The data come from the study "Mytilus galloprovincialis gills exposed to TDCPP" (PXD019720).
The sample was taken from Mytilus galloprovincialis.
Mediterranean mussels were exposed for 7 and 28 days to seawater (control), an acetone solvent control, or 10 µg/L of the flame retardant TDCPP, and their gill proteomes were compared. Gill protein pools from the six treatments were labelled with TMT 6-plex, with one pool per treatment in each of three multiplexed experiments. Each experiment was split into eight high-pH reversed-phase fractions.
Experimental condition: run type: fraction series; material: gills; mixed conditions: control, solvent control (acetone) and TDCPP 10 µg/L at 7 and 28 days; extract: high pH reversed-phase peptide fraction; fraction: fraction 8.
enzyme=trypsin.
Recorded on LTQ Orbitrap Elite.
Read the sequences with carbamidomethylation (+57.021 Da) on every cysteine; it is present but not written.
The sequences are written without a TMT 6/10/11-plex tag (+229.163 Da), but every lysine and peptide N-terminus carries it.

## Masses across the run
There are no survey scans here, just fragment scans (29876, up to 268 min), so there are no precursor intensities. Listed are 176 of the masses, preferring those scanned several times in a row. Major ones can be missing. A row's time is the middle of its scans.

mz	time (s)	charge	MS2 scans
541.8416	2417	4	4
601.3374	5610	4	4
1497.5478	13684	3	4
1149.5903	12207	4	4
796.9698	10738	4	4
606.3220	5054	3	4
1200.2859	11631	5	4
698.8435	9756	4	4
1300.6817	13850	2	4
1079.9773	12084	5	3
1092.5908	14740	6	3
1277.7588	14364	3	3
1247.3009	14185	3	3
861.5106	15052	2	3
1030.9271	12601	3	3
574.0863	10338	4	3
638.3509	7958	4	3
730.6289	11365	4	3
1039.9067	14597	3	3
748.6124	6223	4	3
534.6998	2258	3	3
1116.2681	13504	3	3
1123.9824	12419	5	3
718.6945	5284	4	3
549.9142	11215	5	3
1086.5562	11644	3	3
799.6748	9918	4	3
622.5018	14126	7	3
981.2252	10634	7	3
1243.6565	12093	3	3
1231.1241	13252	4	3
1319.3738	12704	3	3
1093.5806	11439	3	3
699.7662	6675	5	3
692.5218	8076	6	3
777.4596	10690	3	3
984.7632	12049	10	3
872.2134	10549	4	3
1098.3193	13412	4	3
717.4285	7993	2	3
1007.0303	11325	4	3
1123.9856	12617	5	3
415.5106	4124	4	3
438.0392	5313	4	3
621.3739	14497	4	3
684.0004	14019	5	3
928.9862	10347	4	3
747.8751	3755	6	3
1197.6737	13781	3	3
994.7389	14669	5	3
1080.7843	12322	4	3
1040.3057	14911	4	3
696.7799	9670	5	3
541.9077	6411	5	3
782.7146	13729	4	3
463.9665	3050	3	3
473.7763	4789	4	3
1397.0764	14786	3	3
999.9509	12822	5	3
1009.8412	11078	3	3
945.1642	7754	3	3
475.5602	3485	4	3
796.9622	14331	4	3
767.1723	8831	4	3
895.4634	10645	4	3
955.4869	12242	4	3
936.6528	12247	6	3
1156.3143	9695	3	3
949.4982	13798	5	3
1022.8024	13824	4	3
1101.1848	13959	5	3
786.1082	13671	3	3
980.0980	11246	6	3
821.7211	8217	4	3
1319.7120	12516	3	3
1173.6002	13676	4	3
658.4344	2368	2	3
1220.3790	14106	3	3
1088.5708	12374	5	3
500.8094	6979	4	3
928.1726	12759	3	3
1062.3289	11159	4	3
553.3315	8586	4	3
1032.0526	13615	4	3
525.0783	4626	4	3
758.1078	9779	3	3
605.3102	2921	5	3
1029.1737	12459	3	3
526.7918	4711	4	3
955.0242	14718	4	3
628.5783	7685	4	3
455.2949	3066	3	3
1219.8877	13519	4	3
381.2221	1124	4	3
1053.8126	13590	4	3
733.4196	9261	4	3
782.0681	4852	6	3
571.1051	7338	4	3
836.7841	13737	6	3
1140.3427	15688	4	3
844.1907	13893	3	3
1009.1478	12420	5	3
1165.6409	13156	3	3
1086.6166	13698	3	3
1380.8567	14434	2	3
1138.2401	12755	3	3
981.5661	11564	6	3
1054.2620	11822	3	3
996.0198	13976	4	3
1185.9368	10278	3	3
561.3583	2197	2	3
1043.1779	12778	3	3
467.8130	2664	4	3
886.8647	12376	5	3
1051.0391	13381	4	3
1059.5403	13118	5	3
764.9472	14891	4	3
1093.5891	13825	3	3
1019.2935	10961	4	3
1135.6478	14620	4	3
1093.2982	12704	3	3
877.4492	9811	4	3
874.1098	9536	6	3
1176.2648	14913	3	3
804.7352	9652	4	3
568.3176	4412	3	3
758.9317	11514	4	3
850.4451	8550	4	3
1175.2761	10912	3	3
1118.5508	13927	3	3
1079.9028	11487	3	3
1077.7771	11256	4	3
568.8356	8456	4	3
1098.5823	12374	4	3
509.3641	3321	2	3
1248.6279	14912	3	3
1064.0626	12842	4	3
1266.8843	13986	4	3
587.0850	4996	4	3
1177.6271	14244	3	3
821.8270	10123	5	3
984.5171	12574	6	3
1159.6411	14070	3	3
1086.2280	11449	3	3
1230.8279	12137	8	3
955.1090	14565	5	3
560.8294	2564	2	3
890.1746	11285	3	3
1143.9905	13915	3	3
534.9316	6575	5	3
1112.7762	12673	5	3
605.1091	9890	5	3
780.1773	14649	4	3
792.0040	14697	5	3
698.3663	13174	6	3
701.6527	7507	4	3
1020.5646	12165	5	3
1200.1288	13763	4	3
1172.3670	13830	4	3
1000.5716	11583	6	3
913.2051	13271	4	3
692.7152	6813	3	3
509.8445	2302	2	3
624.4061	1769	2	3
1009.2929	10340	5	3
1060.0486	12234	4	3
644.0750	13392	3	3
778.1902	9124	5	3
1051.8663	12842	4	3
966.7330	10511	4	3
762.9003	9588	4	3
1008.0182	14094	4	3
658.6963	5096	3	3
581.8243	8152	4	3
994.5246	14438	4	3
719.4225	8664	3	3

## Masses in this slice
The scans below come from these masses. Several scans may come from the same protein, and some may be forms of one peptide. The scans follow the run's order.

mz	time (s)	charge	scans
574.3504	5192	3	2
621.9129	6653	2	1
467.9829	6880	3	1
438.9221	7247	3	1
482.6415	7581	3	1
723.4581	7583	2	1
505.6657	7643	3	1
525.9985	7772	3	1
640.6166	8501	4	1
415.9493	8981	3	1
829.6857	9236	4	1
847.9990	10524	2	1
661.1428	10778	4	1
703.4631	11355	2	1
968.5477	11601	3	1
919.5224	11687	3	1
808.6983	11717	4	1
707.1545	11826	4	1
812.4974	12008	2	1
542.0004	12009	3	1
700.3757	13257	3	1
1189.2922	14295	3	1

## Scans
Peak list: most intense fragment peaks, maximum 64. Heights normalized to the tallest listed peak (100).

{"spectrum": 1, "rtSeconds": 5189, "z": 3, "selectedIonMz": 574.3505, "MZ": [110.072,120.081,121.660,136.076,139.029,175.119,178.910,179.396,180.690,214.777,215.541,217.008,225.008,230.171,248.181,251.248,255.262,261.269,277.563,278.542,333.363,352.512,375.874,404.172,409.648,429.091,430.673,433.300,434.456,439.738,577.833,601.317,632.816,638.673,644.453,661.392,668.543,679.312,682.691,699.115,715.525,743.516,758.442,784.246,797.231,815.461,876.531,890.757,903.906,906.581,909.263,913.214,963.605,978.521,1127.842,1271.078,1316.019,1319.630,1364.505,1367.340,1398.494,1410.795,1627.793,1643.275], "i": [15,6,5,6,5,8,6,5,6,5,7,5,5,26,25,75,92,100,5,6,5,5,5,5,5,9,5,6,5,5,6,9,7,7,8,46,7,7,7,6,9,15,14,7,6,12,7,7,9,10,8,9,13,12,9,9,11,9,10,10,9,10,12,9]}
Peak identities:
433.300 → y2
661.392 → y4
758.442 → y5
815.461 → y6
978.521 → y7
644.453 → b2
743.516 → b3
906.581 → b4
963.605 → b5
715.525 → a3
136.076 → Imm-Y
230.171 → intact tag
Peptide: KGVYGPPMGK (confidence 0.99)

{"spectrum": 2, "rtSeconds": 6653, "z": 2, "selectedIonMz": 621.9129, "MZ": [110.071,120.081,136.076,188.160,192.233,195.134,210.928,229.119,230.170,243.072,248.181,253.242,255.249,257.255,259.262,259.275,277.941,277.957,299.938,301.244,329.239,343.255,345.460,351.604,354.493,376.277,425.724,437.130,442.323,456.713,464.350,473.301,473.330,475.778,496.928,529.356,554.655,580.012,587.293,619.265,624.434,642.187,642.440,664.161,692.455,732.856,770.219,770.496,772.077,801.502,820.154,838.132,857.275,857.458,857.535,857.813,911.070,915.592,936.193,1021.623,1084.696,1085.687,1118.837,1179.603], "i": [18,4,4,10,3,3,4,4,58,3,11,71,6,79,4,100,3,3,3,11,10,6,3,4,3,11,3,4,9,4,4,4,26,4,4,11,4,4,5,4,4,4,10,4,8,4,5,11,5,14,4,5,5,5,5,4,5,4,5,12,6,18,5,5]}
Peak identities:
376.277 → y1
473.330 → y2
801.502 → y5
329.239 → b1
442.323 → b2
529.356 → b3
642.440 → b4
770.496 → b5
624.434 → b4-H2O
301.244 → a1
230.170 → intact tag
Peptide: VISLQPK (confidence 0.98)

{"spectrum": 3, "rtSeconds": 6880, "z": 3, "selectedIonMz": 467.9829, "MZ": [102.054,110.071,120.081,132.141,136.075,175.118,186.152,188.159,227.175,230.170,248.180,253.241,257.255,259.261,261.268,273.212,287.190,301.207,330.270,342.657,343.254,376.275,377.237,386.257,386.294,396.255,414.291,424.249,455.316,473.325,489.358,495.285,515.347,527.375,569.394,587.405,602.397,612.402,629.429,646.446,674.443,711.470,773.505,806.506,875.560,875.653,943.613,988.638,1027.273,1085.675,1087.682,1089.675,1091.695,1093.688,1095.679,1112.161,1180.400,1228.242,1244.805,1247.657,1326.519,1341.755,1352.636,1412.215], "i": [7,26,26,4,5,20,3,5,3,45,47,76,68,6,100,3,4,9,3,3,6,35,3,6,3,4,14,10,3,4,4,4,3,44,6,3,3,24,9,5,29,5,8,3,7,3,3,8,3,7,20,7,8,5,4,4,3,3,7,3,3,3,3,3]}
Peak identities:
175.118 → y1
629.429 → y3
875.560 → y5
301.207 → b1
414.291 → b2
527.375 → b3
674.443 → b4
773.505 → b5
515.347 → y2-NH3
612.402 → y3-NH3
711.470 → y4-NH3
273.212 → a1
386.294 → a2
646.446 → a4
120.081 → Imm-F
230.170 → intact tag
Peptide: ALLFVPKR (confidence 0.98)

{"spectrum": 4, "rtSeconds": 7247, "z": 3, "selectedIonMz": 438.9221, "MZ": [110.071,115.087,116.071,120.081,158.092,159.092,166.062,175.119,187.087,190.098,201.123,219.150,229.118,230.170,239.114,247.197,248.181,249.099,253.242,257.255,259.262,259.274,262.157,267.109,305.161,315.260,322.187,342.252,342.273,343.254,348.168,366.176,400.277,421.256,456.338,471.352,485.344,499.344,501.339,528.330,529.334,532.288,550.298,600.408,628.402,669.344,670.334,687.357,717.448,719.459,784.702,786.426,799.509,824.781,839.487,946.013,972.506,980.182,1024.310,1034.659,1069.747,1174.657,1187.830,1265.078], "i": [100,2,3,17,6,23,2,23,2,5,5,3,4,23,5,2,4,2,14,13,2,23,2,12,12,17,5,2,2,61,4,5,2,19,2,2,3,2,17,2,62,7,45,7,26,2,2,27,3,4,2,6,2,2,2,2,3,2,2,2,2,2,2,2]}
Peak identities:
175.119 → y1
322.187 → y2
421.256 → y3
550.298 → y4
687.357 → y5
786.426 → y6
972.506 → y7
343.254 → b1
529.334 → b2
628.402 → b3
158.092 → y1-NH3
305.161 → y2-NH3
532.288 → y4-H2O
669.344 → y5-H2O
670.334 → y5-NH3
315.260 → a1
501.339 → a2
600.408 → a3
201.123 → int(EV-CO)
229.118 → int(EV)
239.114 → int(HE-CO)
249.099 → int(HE-H2O)
267.109 → int(HE)
348.168 → int(VHE-H2O)
366.176 → int(VHE)
110.071 → Imm-H
120.081 → Imm-F
159.092 → Imm-W
230.170 → intact tag
Peptide: LWVHEVFR (confidence 0.99)

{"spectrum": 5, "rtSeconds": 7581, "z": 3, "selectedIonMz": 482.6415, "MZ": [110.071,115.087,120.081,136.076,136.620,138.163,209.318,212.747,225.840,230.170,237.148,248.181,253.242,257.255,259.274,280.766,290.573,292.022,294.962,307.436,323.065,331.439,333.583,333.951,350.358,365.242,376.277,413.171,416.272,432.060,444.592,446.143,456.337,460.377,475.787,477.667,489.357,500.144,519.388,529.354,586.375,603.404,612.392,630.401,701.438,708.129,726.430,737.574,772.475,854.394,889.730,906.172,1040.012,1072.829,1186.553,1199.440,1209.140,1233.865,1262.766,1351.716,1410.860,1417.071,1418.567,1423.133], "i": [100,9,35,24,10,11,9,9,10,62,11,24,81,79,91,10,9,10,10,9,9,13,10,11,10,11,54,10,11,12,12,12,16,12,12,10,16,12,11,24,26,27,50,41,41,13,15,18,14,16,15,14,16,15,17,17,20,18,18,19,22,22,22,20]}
Peak identities:
376.277 → y1
489.357 → y2
603.404 → y3
416.272 → b2
529.354 → b3
630.401 → b4
701.438 → b5
772.475 → b6
586.375 → y3-NH3
612.392 → b4-H2O
230.170 → intact tag
Peptide: SVLTAAANLK (confidence 0.99)

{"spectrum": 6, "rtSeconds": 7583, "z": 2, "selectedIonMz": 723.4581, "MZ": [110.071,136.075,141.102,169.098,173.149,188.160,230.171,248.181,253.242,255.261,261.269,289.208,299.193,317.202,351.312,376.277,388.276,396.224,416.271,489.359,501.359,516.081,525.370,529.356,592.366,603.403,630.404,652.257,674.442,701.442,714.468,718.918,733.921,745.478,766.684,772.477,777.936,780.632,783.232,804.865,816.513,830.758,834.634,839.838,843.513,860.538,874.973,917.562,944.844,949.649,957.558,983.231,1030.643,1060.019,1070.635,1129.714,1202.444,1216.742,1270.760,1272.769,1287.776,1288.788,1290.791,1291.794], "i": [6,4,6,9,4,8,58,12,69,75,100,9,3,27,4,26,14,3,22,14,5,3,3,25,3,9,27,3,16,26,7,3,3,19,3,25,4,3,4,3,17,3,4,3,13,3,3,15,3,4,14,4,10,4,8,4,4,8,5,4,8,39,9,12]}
Same neutral mass as scan 5, in a different charge state and at about the same time. The peaks in common include that scan's b2, b3, b4, b5, b6, y1, y2 and y3.
Peak identities:
376.277 → y1
489.359 → y2
603.403 → y3
674.442 → y4
745.478 → y5
816.513 → y6
917.562 → y7
1030.643 → y8
1129.714 → y9
317.202 → b1
416.271 → b2
529.356 → b3
630.404 → b4
701.442 → b5
772.477 → b6
843.513 → b7
957.558 → b8
1070.635 → b9
289.208 → a1
388.276 → a2
501.359 → a3
230.171 → intact tag
Peptide: SVLTAAANLK (confidence 0.99)

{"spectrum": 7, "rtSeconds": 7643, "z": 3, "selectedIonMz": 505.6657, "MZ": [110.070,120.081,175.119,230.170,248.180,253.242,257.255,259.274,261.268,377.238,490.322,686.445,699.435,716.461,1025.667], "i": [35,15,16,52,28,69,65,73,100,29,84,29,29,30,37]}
Peak identities:
175.119 → y1
716.461 → y4
1025.667 → y7
377.238 → b1
490.322 → b2
686.445 → b4
699.435 → y4-NH3
120.081 → Imm-F
230.170 → intact tag
Peptide: FLPVLPSKR (confidence 0.99)

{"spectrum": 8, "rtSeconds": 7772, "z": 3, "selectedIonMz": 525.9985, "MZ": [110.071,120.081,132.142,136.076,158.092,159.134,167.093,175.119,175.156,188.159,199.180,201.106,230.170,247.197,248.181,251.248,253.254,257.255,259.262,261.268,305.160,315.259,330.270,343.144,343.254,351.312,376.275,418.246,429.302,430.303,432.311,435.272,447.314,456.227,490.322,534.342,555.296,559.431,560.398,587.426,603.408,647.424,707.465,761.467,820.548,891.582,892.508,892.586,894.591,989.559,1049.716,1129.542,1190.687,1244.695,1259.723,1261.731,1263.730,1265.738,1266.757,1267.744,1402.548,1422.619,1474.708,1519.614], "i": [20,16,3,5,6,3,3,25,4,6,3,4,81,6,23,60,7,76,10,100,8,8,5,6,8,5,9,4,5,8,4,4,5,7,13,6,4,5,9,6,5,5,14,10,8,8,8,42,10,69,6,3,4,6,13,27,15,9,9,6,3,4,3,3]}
Peak identities:
175.119 → y1
435.272 → y3
534.342 → y4
647.424 → y5
761.467 → y6
892.508 → y7
989.559 → y8
587.426 → b1
158.092 → y1-NH3
305.160 → y2-NH3
418.246 → y3-NH3
559.431 → a1
120.081 → Imm-F
230.170 → intact tag
Peptide: KPMNLVLFR (confidence 0.99)

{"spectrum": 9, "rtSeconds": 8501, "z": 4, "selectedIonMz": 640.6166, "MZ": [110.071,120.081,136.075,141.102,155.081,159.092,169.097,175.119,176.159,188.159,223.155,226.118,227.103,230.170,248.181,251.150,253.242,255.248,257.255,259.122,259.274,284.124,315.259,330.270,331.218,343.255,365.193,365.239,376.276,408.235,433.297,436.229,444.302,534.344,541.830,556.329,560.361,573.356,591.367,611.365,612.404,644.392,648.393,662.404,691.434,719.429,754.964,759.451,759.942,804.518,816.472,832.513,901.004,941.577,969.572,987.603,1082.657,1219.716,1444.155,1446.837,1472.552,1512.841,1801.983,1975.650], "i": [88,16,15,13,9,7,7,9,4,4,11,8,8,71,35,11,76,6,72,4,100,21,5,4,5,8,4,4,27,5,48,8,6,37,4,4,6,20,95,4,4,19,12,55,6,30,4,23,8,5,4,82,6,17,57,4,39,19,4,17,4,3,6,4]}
Peak identities:
376.276 → y1
433.297 → y2
534.344 → y3
662.404 → y5
759.451 → y6
816.472 → y7
331.218 → b1
444.302 → b2
591.367 → b3
648.393 → b4
719.429 → b5
832.513 → b6
969.572 → b7
1082.657 → b8
541.830 → b8^2
1219.716 → b9
1446.837 → b12
901.004 → b16^2
644.392 → y5-H2O
573.356 → b3-H2O
691.434 → a5
804.518 → a6
941.577 → a7
141.102 → int(AP-CO)
155.081 → int(GP)
169.097 → int(AP)
223.155 → int(LH-CO)
226.118 → int(GAP)
227.103 → int(PE)
251.150 → int(LH)
284.124 → int(PEG)
365.193 → int(HLGG)
110.071 → Imm-H
120.081 → Imm-F
230.170 → intact tag
Peptide: TLFGALHLHLGGAPEGPAGTGK (confidence 0.99)

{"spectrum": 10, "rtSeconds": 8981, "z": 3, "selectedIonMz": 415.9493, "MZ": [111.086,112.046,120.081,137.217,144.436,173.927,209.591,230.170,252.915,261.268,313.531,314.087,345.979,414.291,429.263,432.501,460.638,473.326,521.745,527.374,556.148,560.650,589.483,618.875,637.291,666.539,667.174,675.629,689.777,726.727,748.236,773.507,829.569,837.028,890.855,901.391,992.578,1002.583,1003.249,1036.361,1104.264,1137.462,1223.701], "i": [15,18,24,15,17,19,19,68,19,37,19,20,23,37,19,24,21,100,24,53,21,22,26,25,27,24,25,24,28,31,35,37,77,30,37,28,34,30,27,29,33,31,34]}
Against scan 3, this peptide measures about 156.10 Da lighter. Recurring here: scan 3's b2, b3 and b5. Moved by the same mass: scan 3's y3 to 473.326 (y2 here).
Peak identities:
473.326 → y2
414.291 → b2
527.374 → b3
773.507 → b5
120.081 → Imm-F
230.170 → intact tag
Peptide: ALLFVPK (confidence 0.80) / none of these (confidence 0.20)

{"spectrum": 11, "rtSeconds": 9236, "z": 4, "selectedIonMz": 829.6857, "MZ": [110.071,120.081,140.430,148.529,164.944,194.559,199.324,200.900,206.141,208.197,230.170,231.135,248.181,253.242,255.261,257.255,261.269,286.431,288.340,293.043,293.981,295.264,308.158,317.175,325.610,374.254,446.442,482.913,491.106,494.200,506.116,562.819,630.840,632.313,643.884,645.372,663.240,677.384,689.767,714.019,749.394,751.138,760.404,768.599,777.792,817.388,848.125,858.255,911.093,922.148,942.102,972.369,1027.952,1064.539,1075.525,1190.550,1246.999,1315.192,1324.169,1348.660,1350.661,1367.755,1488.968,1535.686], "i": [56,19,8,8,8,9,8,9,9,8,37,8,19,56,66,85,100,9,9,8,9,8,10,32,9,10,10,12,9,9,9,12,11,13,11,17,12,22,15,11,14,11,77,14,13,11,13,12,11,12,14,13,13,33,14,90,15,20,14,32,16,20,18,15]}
Peak identities:
749.394 → y6
1064.539 → y9
1348.660 → y11
645.372 → b4
760.404 → b5
1075.525 → b7
1190.550 → b8
110.071 → Imm-H
120.081 → Imm-F
230.170 → intact tag
Peptide: SLTNDWEDHLAVKHFSVEGQLEFR (confidence 0.90)

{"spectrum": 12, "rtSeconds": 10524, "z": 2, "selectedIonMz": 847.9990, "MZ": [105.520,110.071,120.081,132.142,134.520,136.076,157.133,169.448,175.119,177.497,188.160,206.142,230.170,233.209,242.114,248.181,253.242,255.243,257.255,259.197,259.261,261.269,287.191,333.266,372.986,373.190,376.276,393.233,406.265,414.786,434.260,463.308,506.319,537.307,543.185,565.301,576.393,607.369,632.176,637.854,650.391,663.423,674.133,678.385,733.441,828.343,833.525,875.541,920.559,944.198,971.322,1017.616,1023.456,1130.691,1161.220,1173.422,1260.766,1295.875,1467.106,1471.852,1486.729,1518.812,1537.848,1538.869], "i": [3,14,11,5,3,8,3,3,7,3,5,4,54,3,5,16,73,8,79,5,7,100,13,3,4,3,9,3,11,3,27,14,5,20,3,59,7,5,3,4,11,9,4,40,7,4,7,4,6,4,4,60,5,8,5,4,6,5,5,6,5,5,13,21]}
Peak identities:
376.276 → y1
463.308 → y2
576.393 → y3
663.423 → y4
833.525 → y6
920.559 → y7
1017.616 → y8
1130.691 → y9
287.191 → b1
434.260 → b2
565.301 → b3
678.385 → b4
259.197 → a1
406.265 → a2
537.307 → a3
650.391 → a4
242.114 → int(PSG)
120.081 → Imm-F
230.170 → intact tag
Peptide: GFMLPSGLSLSK (confidence 0.99)

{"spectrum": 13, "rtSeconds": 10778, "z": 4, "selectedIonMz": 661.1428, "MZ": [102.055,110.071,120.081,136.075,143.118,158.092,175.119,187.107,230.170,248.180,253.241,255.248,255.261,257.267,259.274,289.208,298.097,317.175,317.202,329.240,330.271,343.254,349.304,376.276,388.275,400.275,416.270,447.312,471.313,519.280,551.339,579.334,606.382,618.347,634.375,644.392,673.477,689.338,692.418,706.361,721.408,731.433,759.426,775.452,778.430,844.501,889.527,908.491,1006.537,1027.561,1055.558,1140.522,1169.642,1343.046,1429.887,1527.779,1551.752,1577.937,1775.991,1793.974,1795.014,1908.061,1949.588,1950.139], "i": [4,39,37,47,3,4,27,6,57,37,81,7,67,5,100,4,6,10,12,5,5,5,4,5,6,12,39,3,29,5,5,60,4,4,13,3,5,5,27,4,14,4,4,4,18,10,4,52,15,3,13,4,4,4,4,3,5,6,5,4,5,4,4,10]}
Peak identities:
175.119 → y1
889.527 → y5
1950.139 → y12
317.202 → b1
416.270 → b2
579.334 → b3
692.418 → b4
908.491 → b6
1055.558 → b7
158.092 → y1-NH3
644.392 → y3-NH3
759.426 → y4-NH3
775.452 → b5-H2O
289.208 → a1
388.275 → a2
551.339 → a3
1027.561 → a7
102.055 → Imm-E
120.081 → Imm-F
136.075 → Imm-Y
230.170 → intact tag
Peptide: SVYITDFLLNKLDKER (confidence 0.99)

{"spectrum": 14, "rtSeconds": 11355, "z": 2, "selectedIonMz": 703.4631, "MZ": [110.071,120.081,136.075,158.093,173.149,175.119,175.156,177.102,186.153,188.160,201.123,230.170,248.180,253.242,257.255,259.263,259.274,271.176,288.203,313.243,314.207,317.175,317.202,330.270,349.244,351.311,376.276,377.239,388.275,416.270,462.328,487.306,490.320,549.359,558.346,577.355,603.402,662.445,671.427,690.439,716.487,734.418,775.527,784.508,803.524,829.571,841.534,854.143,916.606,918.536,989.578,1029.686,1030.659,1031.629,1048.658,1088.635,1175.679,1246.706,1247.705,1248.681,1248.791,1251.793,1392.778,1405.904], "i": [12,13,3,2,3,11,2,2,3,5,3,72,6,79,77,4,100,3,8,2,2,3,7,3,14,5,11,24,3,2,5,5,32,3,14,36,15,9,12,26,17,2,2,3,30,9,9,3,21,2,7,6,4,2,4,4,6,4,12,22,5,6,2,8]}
Peak identities:
376.276 → y1
603.402 → y3
716.487 → y4
829.571 → y5
1029.686 → y7
377.239 → b1
490.320 → b2
577.355 → b3
690.439 → b4
803.524 → b5
916.606 → b6
1030.659 → b7
349.244 → a1
462.328 → a2
549.359 → a3
662.445 → a4
775.527 → a5
314.207 → int(LSI)
120.081 → Imm-F
230.170 → intact tag
Peptide: FLSILINK (confidence 0.99)
Further peaks fit a co-eluting peptide: SVAALLGFELR, 2+, precursor 702.92. Ions: y1 175.119, y2 288.203, b2 416.270, b3 487.306, b4 558.346, b5 671.427, y6 734.418, b6 784.508, b7 841.534, y8 918.536, y9 989.578

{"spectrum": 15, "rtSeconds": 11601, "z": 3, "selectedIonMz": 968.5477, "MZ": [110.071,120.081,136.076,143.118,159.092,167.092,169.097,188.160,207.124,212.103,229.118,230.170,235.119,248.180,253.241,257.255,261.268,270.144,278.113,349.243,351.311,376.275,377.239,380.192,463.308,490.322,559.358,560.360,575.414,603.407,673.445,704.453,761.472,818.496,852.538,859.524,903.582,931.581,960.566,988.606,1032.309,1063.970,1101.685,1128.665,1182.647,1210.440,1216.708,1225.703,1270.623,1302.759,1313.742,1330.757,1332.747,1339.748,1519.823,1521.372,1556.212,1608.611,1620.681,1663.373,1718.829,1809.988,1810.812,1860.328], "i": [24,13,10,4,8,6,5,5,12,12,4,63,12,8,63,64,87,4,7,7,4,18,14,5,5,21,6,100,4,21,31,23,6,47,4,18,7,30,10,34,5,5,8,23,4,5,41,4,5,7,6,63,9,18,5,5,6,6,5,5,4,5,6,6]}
Peak identities:
376.275 → y1
463.308 → y2
560.360 → y3
673.445 → y4
859.524 → y5
960.566 → y6
1128.665 → y8
1339.748 → y10
377.239 → b1
490.322 → b2
603.407 → b3
704.453 → b4
761.472 → b5
818.496 → b6
931.581 → b7
988.606 → b8
1101.685 → b9
1216.708 → b10
1330.757 → b11
1313.742 → b11-NH3
349.243 → a1
575.414 → a3
903.582 → a7
1302.759 → a11
169.097 → int(PA)
207.124 → int(PH-CO)
212.103 → int(NP)
229.118 → int(LD)
235.119 → int(PH)
270.144 → int(PAT)
380.192 → int(PNPA)
110.071 → Imm-H
120.081 → Imm-F
159.092 → Imm-W
230.170 → intact tag
Peptide: FLLTGGIGLDNPHPNPATWLPSK (confidence 0.99)

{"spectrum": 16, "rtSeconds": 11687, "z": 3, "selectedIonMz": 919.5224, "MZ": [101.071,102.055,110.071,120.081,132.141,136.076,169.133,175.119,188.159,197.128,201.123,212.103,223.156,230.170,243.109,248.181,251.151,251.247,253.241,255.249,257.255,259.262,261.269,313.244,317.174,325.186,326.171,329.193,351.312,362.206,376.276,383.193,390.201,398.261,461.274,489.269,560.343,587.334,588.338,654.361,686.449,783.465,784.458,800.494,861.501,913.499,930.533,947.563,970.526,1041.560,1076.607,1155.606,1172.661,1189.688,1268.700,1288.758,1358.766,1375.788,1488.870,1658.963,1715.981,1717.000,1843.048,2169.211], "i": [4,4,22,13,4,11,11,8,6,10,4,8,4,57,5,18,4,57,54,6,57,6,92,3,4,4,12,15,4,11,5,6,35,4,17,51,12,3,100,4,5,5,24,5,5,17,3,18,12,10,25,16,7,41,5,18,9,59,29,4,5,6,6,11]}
Peak identities:
175.119 → y1
329.193 → y3
686.449 → y4
800.494 → y5
947.563 → y6
1076.607 → y7
1189.688 → y8
1288.758 → y9
1375.788 → y10
1488.870 → y11
2169.211 → y19
390.201 → b1
489.269 → b2
588.338 → b3
784.458 → b5
913.499 → b6
970.526 → b7
1041.560 → b8
1155.606 → b10
783.465 → y5-NH3
930.533 → y6-NH3
1172.661 → y8-NH3
1358.766 → y10-NH3
362.206 → a1
461.274 → a2
560.343 → a3
169.133 → int(VP-CO)
197.128 → int(VP)
201.123 → int(LS)
243.109 → int(GAGG)
326.171 → int(PVE)
383.193 → int(PVEG)
102.055 → Imm-E
120.081 → Imm-F
230.170 → intact tag
Peptide: CVVPVEGAGGLLSVLEFNKPGR (confidence 0.99)

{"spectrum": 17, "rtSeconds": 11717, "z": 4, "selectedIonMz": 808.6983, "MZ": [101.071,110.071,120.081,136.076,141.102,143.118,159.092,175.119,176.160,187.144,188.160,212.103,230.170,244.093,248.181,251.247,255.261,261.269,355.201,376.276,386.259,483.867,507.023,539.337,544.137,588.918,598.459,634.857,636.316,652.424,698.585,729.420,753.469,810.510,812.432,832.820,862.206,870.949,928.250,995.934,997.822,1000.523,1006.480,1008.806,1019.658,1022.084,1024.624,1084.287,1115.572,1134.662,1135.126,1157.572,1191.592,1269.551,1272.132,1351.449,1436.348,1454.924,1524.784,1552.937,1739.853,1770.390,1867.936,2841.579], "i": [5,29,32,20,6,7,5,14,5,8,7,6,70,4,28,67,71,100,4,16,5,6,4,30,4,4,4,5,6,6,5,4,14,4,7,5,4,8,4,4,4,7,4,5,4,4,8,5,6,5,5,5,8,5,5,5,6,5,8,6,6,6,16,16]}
Peak identities:
376.276 → y1
539.337 → y2
652.424 → y3
753.469 → y4
1024.624 → y7
634.857 → b7^2
1867.936 → b12
1134.662 → y8-H2O
101.071 → Imm-Q
120.081 → Imm-F
136.076 → Imm-Y
230.170 → intact tag
Peptide: GFSNEFKPCVDQLVQGTLTIYK (confidence 0.90)

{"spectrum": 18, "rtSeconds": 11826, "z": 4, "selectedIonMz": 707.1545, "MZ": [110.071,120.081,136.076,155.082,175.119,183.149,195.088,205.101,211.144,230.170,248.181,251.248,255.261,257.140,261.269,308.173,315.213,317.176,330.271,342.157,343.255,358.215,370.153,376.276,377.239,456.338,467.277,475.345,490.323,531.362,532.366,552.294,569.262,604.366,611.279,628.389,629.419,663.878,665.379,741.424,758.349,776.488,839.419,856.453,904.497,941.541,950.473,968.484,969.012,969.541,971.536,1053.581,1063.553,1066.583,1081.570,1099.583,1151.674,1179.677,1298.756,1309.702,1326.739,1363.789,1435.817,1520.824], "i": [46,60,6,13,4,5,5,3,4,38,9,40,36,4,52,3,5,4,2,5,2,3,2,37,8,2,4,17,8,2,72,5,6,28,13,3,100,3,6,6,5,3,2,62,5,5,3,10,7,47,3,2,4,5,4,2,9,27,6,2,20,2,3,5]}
Peak identities:
376.276 → y1
475.345 → y2
532.366 → y3
629.419 → y4
315.213 → y4^2
776.488 → y5
377.239 → b1
490.323 → b2
604.366 → b3
741.424 → b4
856.453 → b5
969.541 → b6
1066.583 → b7
1179.677 → b8
1326.739 → b9
663.878 → b9^2
1520.824 → b11
969.012 → b15^2
839.419 → b5-NH3
941.541 → a6
1151.674 → a8
1298.756 → a9
155.082 → int(PG)
183.149 → int(LP-CO)
195.088 → int(HG)
211.144 → int(LP)
308.173 → int(HGI)
342.157 → int(FHG)
358.215 → int(PLF)
552.294 → int(PLFHG)
665.379 → int(PLFHGI)
110.071 → Imm-H
120.081 → Imm-F
230.170 → intact tag
Peptide: FLNHDLPLFHGITSDLFPGVK (confidence 0.90)

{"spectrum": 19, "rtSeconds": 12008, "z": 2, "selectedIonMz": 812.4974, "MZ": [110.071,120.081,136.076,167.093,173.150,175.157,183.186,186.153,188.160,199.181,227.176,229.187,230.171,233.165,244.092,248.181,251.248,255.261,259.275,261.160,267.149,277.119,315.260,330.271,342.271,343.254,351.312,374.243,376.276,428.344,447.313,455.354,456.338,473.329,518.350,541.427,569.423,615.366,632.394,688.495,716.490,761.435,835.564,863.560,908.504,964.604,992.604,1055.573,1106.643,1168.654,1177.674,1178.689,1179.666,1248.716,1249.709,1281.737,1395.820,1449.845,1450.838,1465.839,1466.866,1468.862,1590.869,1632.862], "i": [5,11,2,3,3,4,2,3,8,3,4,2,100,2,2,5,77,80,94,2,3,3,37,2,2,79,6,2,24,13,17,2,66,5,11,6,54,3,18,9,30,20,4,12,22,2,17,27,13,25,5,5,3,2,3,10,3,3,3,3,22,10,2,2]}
Peak identities:
376.276 → y1
447.313 → y2
518.350 → y3
632.394 → y4
761.435 → y5
908.504 → y6
1055.573 → y7
1168.654 → y8
1281.737 → y9
343.254 → b1
456.338 → b2
569.423 → b3
716.490 → b4
863.560 → b5
992.604 → b6
1106.643 → b7
1177.674 → b8
1248.716 → b9
615.366 → y4-NH3
315.260 → a1
428.344 → a2
541.427 → a3
688.495 → a4
835.564 → a5
964.604 → a6
199.181 → int(IL-CO)
227.176 → int(IL)
233.165 → int(LF-CO)
244.092 → int(EN)
261.160 → int(LF)
277.119 → int(FE)
374.243 → int(ILF)
120.081 → Imm-F
230.171 → intact tag
1249.709 → b9 13C
Peptide: LILFFENAAK (confidence 0.99)

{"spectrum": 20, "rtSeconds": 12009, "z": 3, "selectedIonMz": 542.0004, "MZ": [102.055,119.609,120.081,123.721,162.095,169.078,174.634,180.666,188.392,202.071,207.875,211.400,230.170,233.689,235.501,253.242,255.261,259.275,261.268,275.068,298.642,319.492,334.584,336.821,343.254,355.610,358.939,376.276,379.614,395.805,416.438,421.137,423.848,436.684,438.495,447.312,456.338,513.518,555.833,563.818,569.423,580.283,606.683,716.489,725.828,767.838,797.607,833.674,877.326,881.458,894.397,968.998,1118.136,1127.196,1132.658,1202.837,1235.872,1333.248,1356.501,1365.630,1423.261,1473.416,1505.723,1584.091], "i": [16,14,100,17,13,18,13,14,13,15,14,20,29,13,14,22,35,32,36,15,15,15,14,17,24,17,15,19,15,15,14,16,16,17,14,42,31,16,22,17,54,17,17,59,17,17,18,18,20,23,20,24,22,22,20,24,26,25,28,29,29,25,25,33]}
The same neutral mass as scan 19, at another charge and at about the same time. The peaks in common include that scan's b1, b2, b3, b4, y1 and y2.
Peak identities:
376.276 → y1
447.312 → y2
343.254 → b1
456.338 → b2
569.423 → b3
716.489 → b4
102.055 → Imm-E
120.081 → Imm-F
230.170 → intact tag
Peptide: LILFFENAAK (confidence 0.99)

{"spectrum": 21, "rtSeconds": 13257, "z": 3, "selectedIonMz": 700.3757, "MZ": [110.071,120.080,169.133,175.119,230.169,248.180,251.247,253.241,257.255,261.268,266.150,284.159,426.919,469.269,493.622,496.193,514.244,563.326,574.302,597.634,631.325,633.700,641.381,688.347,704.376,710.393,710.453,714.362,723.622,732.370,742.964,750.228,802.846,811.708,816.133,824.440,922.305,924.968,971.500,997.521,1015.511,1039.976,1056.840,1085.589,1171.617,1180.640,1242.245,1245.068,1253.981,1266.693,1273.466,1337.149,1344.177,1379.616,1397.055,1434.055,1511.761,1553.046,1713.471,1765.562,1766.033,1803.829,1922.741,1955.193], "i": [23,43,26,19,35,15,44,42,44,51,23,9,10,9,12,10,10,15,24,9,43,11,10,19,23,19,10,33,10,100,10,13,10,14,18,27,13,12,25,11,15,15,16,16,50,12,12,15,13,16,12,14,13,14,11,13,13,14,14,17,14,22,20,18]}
Peak identities:
175.119 → y1
563.326 → y4
710.393 → y5
824.440 → y6
971.500 → y7
1171.617 → y9
574.302 → b3
631.325 → b4
732.370 → b5
1015.511 → b8
714.362 → b5-H2O
997.521 → b8-H2O
704.376 → a5
266.150 → int(PVS-H2O)
284.159 → int(PVS)
120.080 → Imm-F
230.169 → intact tag
Peptide: QTDGTPVSLFNFFIQR (confidence 0.99)

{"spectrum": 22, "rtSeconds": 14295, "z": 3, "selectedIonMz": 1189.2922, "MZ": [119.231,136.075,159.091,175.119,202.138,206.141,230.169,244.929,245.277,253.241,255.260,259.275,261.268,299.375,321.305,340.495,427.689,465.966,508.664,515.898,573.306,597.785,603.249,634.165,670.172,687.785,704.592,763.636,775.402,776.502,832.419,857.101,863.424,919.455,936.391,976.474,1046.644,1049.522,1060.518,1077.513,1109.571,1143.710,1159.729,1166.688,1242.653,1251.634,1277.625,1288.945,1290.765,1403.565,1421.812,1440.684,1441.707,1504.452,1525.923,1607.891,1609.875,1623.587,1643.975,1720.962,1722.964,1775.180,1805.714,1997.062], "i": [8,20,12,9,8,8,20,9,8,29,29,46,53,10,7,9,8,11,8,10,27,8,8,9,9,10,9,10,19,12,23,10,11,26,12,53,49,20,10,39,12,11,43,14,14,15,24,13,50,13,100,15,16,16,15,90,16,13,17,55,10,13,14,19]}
Peak identities:
175.119 → y1
1046.644 → y8
1159.729 → y9
1290.765 → y10
1421.812 → y11
1607.891 → y12
1720.962 → y13
1997.062 → y15
573.306 → b3
775.402 → b5
832.419 → b6
919.455 → b7
976.474 → b8
1077.513 → b9
1277.625 → b11
1440.684 → b12
1049.522 → a9
136.075 → Imm-Y
159.091 → Imm-W
230.169 → intact tag
Peptide: EVDTTGSGTISYQEFLWMMLGGKSSILR isolated at M+1 (confidence 0.99)

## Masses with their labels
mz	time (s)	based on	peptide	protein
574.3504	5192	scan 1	KGVYGPPMGK	Dynein heavy chain, axonemal (A0A8B6BVQ6)
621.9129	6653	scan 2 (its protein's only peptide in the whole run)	VISLQPK	Tripartite motif-containing protein 56 (A0A8B6HJ80) (rests on one peptide)
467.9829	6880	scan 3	ALLFVPKR	hsp90-2
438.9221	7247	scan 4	LWVHEVFR	Dynein heavy chain, axonemal (A0A8B6BVQ6)
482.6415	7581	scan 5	SVLTAAANLK	Dynein heavy chain, axonemal (A0A8B6BVQ6)
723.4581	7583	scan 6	SVLTAAANLK	Dynein heavy chain, axonemal (A0A8B6BVQ6)
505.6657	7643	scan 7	FLPVLPSKR	Dynein heavy chain, axonemal (A0A8B6BVQ6)
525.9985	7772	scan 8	KPMNLVLFR	Dynein heavy chain, axonemal (A0A8B6BVQ6)
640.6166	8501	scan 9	TLFGALHLHLGGAPEGPAGTGK	Dynein heavy chain, axonemal (A0A8B6BVQ6)
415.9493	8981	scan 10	ALLFVPK (uncertain)	hsp90-2, if the peptide is right
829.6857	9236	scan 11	SLTNDWEDHLAVKHFSVEGQLEFR	hsp90-2
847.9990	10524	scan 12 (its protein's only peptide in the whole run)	GFMLPSGLSLSK	MADS-box transcription enhancer factor 2A (A0A8B6FEN9) (rests on one peptide)
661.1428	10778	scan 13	SVYITDFLLNKLDKER	Dynein heavy chain, axonemal (A0A8B6BVQ6)
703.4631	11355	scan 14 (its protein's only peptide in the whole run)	FLSILINK	Uncharacterized protein (A0A8B6GAU2) (rests on one peptide)
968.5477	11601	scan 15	FLLTGGIGLDNPHPNPATWLPSK	Dynein heavy chain, axonemal (A0A8B6BVQ6)
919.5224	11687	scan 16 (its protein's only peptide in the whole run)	CVVPVEGAGGLLSVLEFNKPGR	Coronin (A0A8B6CM73) (rests on one peptide)
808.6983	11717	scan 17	GFSNEFKPCVDQLVQGTLTIYK	Dynein heavy chain, axonemal (A0A8B6BVQ6)
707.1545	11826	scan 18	FLNHDLPLFHGITSDLFPGVK	Dynein heavy chain, axonemal (A0A8B6BVQ6)
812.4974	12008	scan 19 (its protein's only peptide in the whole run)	LILFFENAAK	Allograft inflammatory factor-1 (A0A0C5PIV4) (rests on one peptide)
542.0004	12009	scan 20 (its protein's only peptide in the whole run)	LILFFENAAK	Allograft inflammatory factor-1 (A0A0C5PIV4) (rests on one peptide)
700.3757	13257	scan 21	QTDGTPVSLFNFFIQR	Dynein heavy chain, axonemal (A0A8B6BVQ6)
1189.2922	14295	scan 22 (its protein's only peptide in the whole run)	EVDTTGSGTISYQEFLWMMLGGKSSILR isolated at M+1	Allograft inflammatory factor-1 (A0A0C5PIV4) (rests on one peptide)

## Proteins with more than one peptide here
- Scans 1, 4, 5, 6, 7, 8, 9, 13, 15, 17, 18 and 21: 11 peptides of Dynein heavy chain, axonemal (MGAL_10B002920, A0A8B6BVQ6). These scans cover residues 27-35, 1304-1325, 1498-1507, 1531-1551, 1974-1989, 2019-2028, 2130-2151, 2197-2204, 2299-2307, 2439-2454 and 3215-3237 of its 3340 residues.
- Scans 3 and 11: 2 peptides of Heat shock protein 90 (hsp90-2, C0Z203). These scans cover residues 307-338 of its 722 residues. Scan 10 may belong here too.
- Scans 19, 20 and 22: 2 peptides of Allograft inflammatory factor-1 (A0A0C5PIV4). These scans cover residues 97-134 of its 152 residues.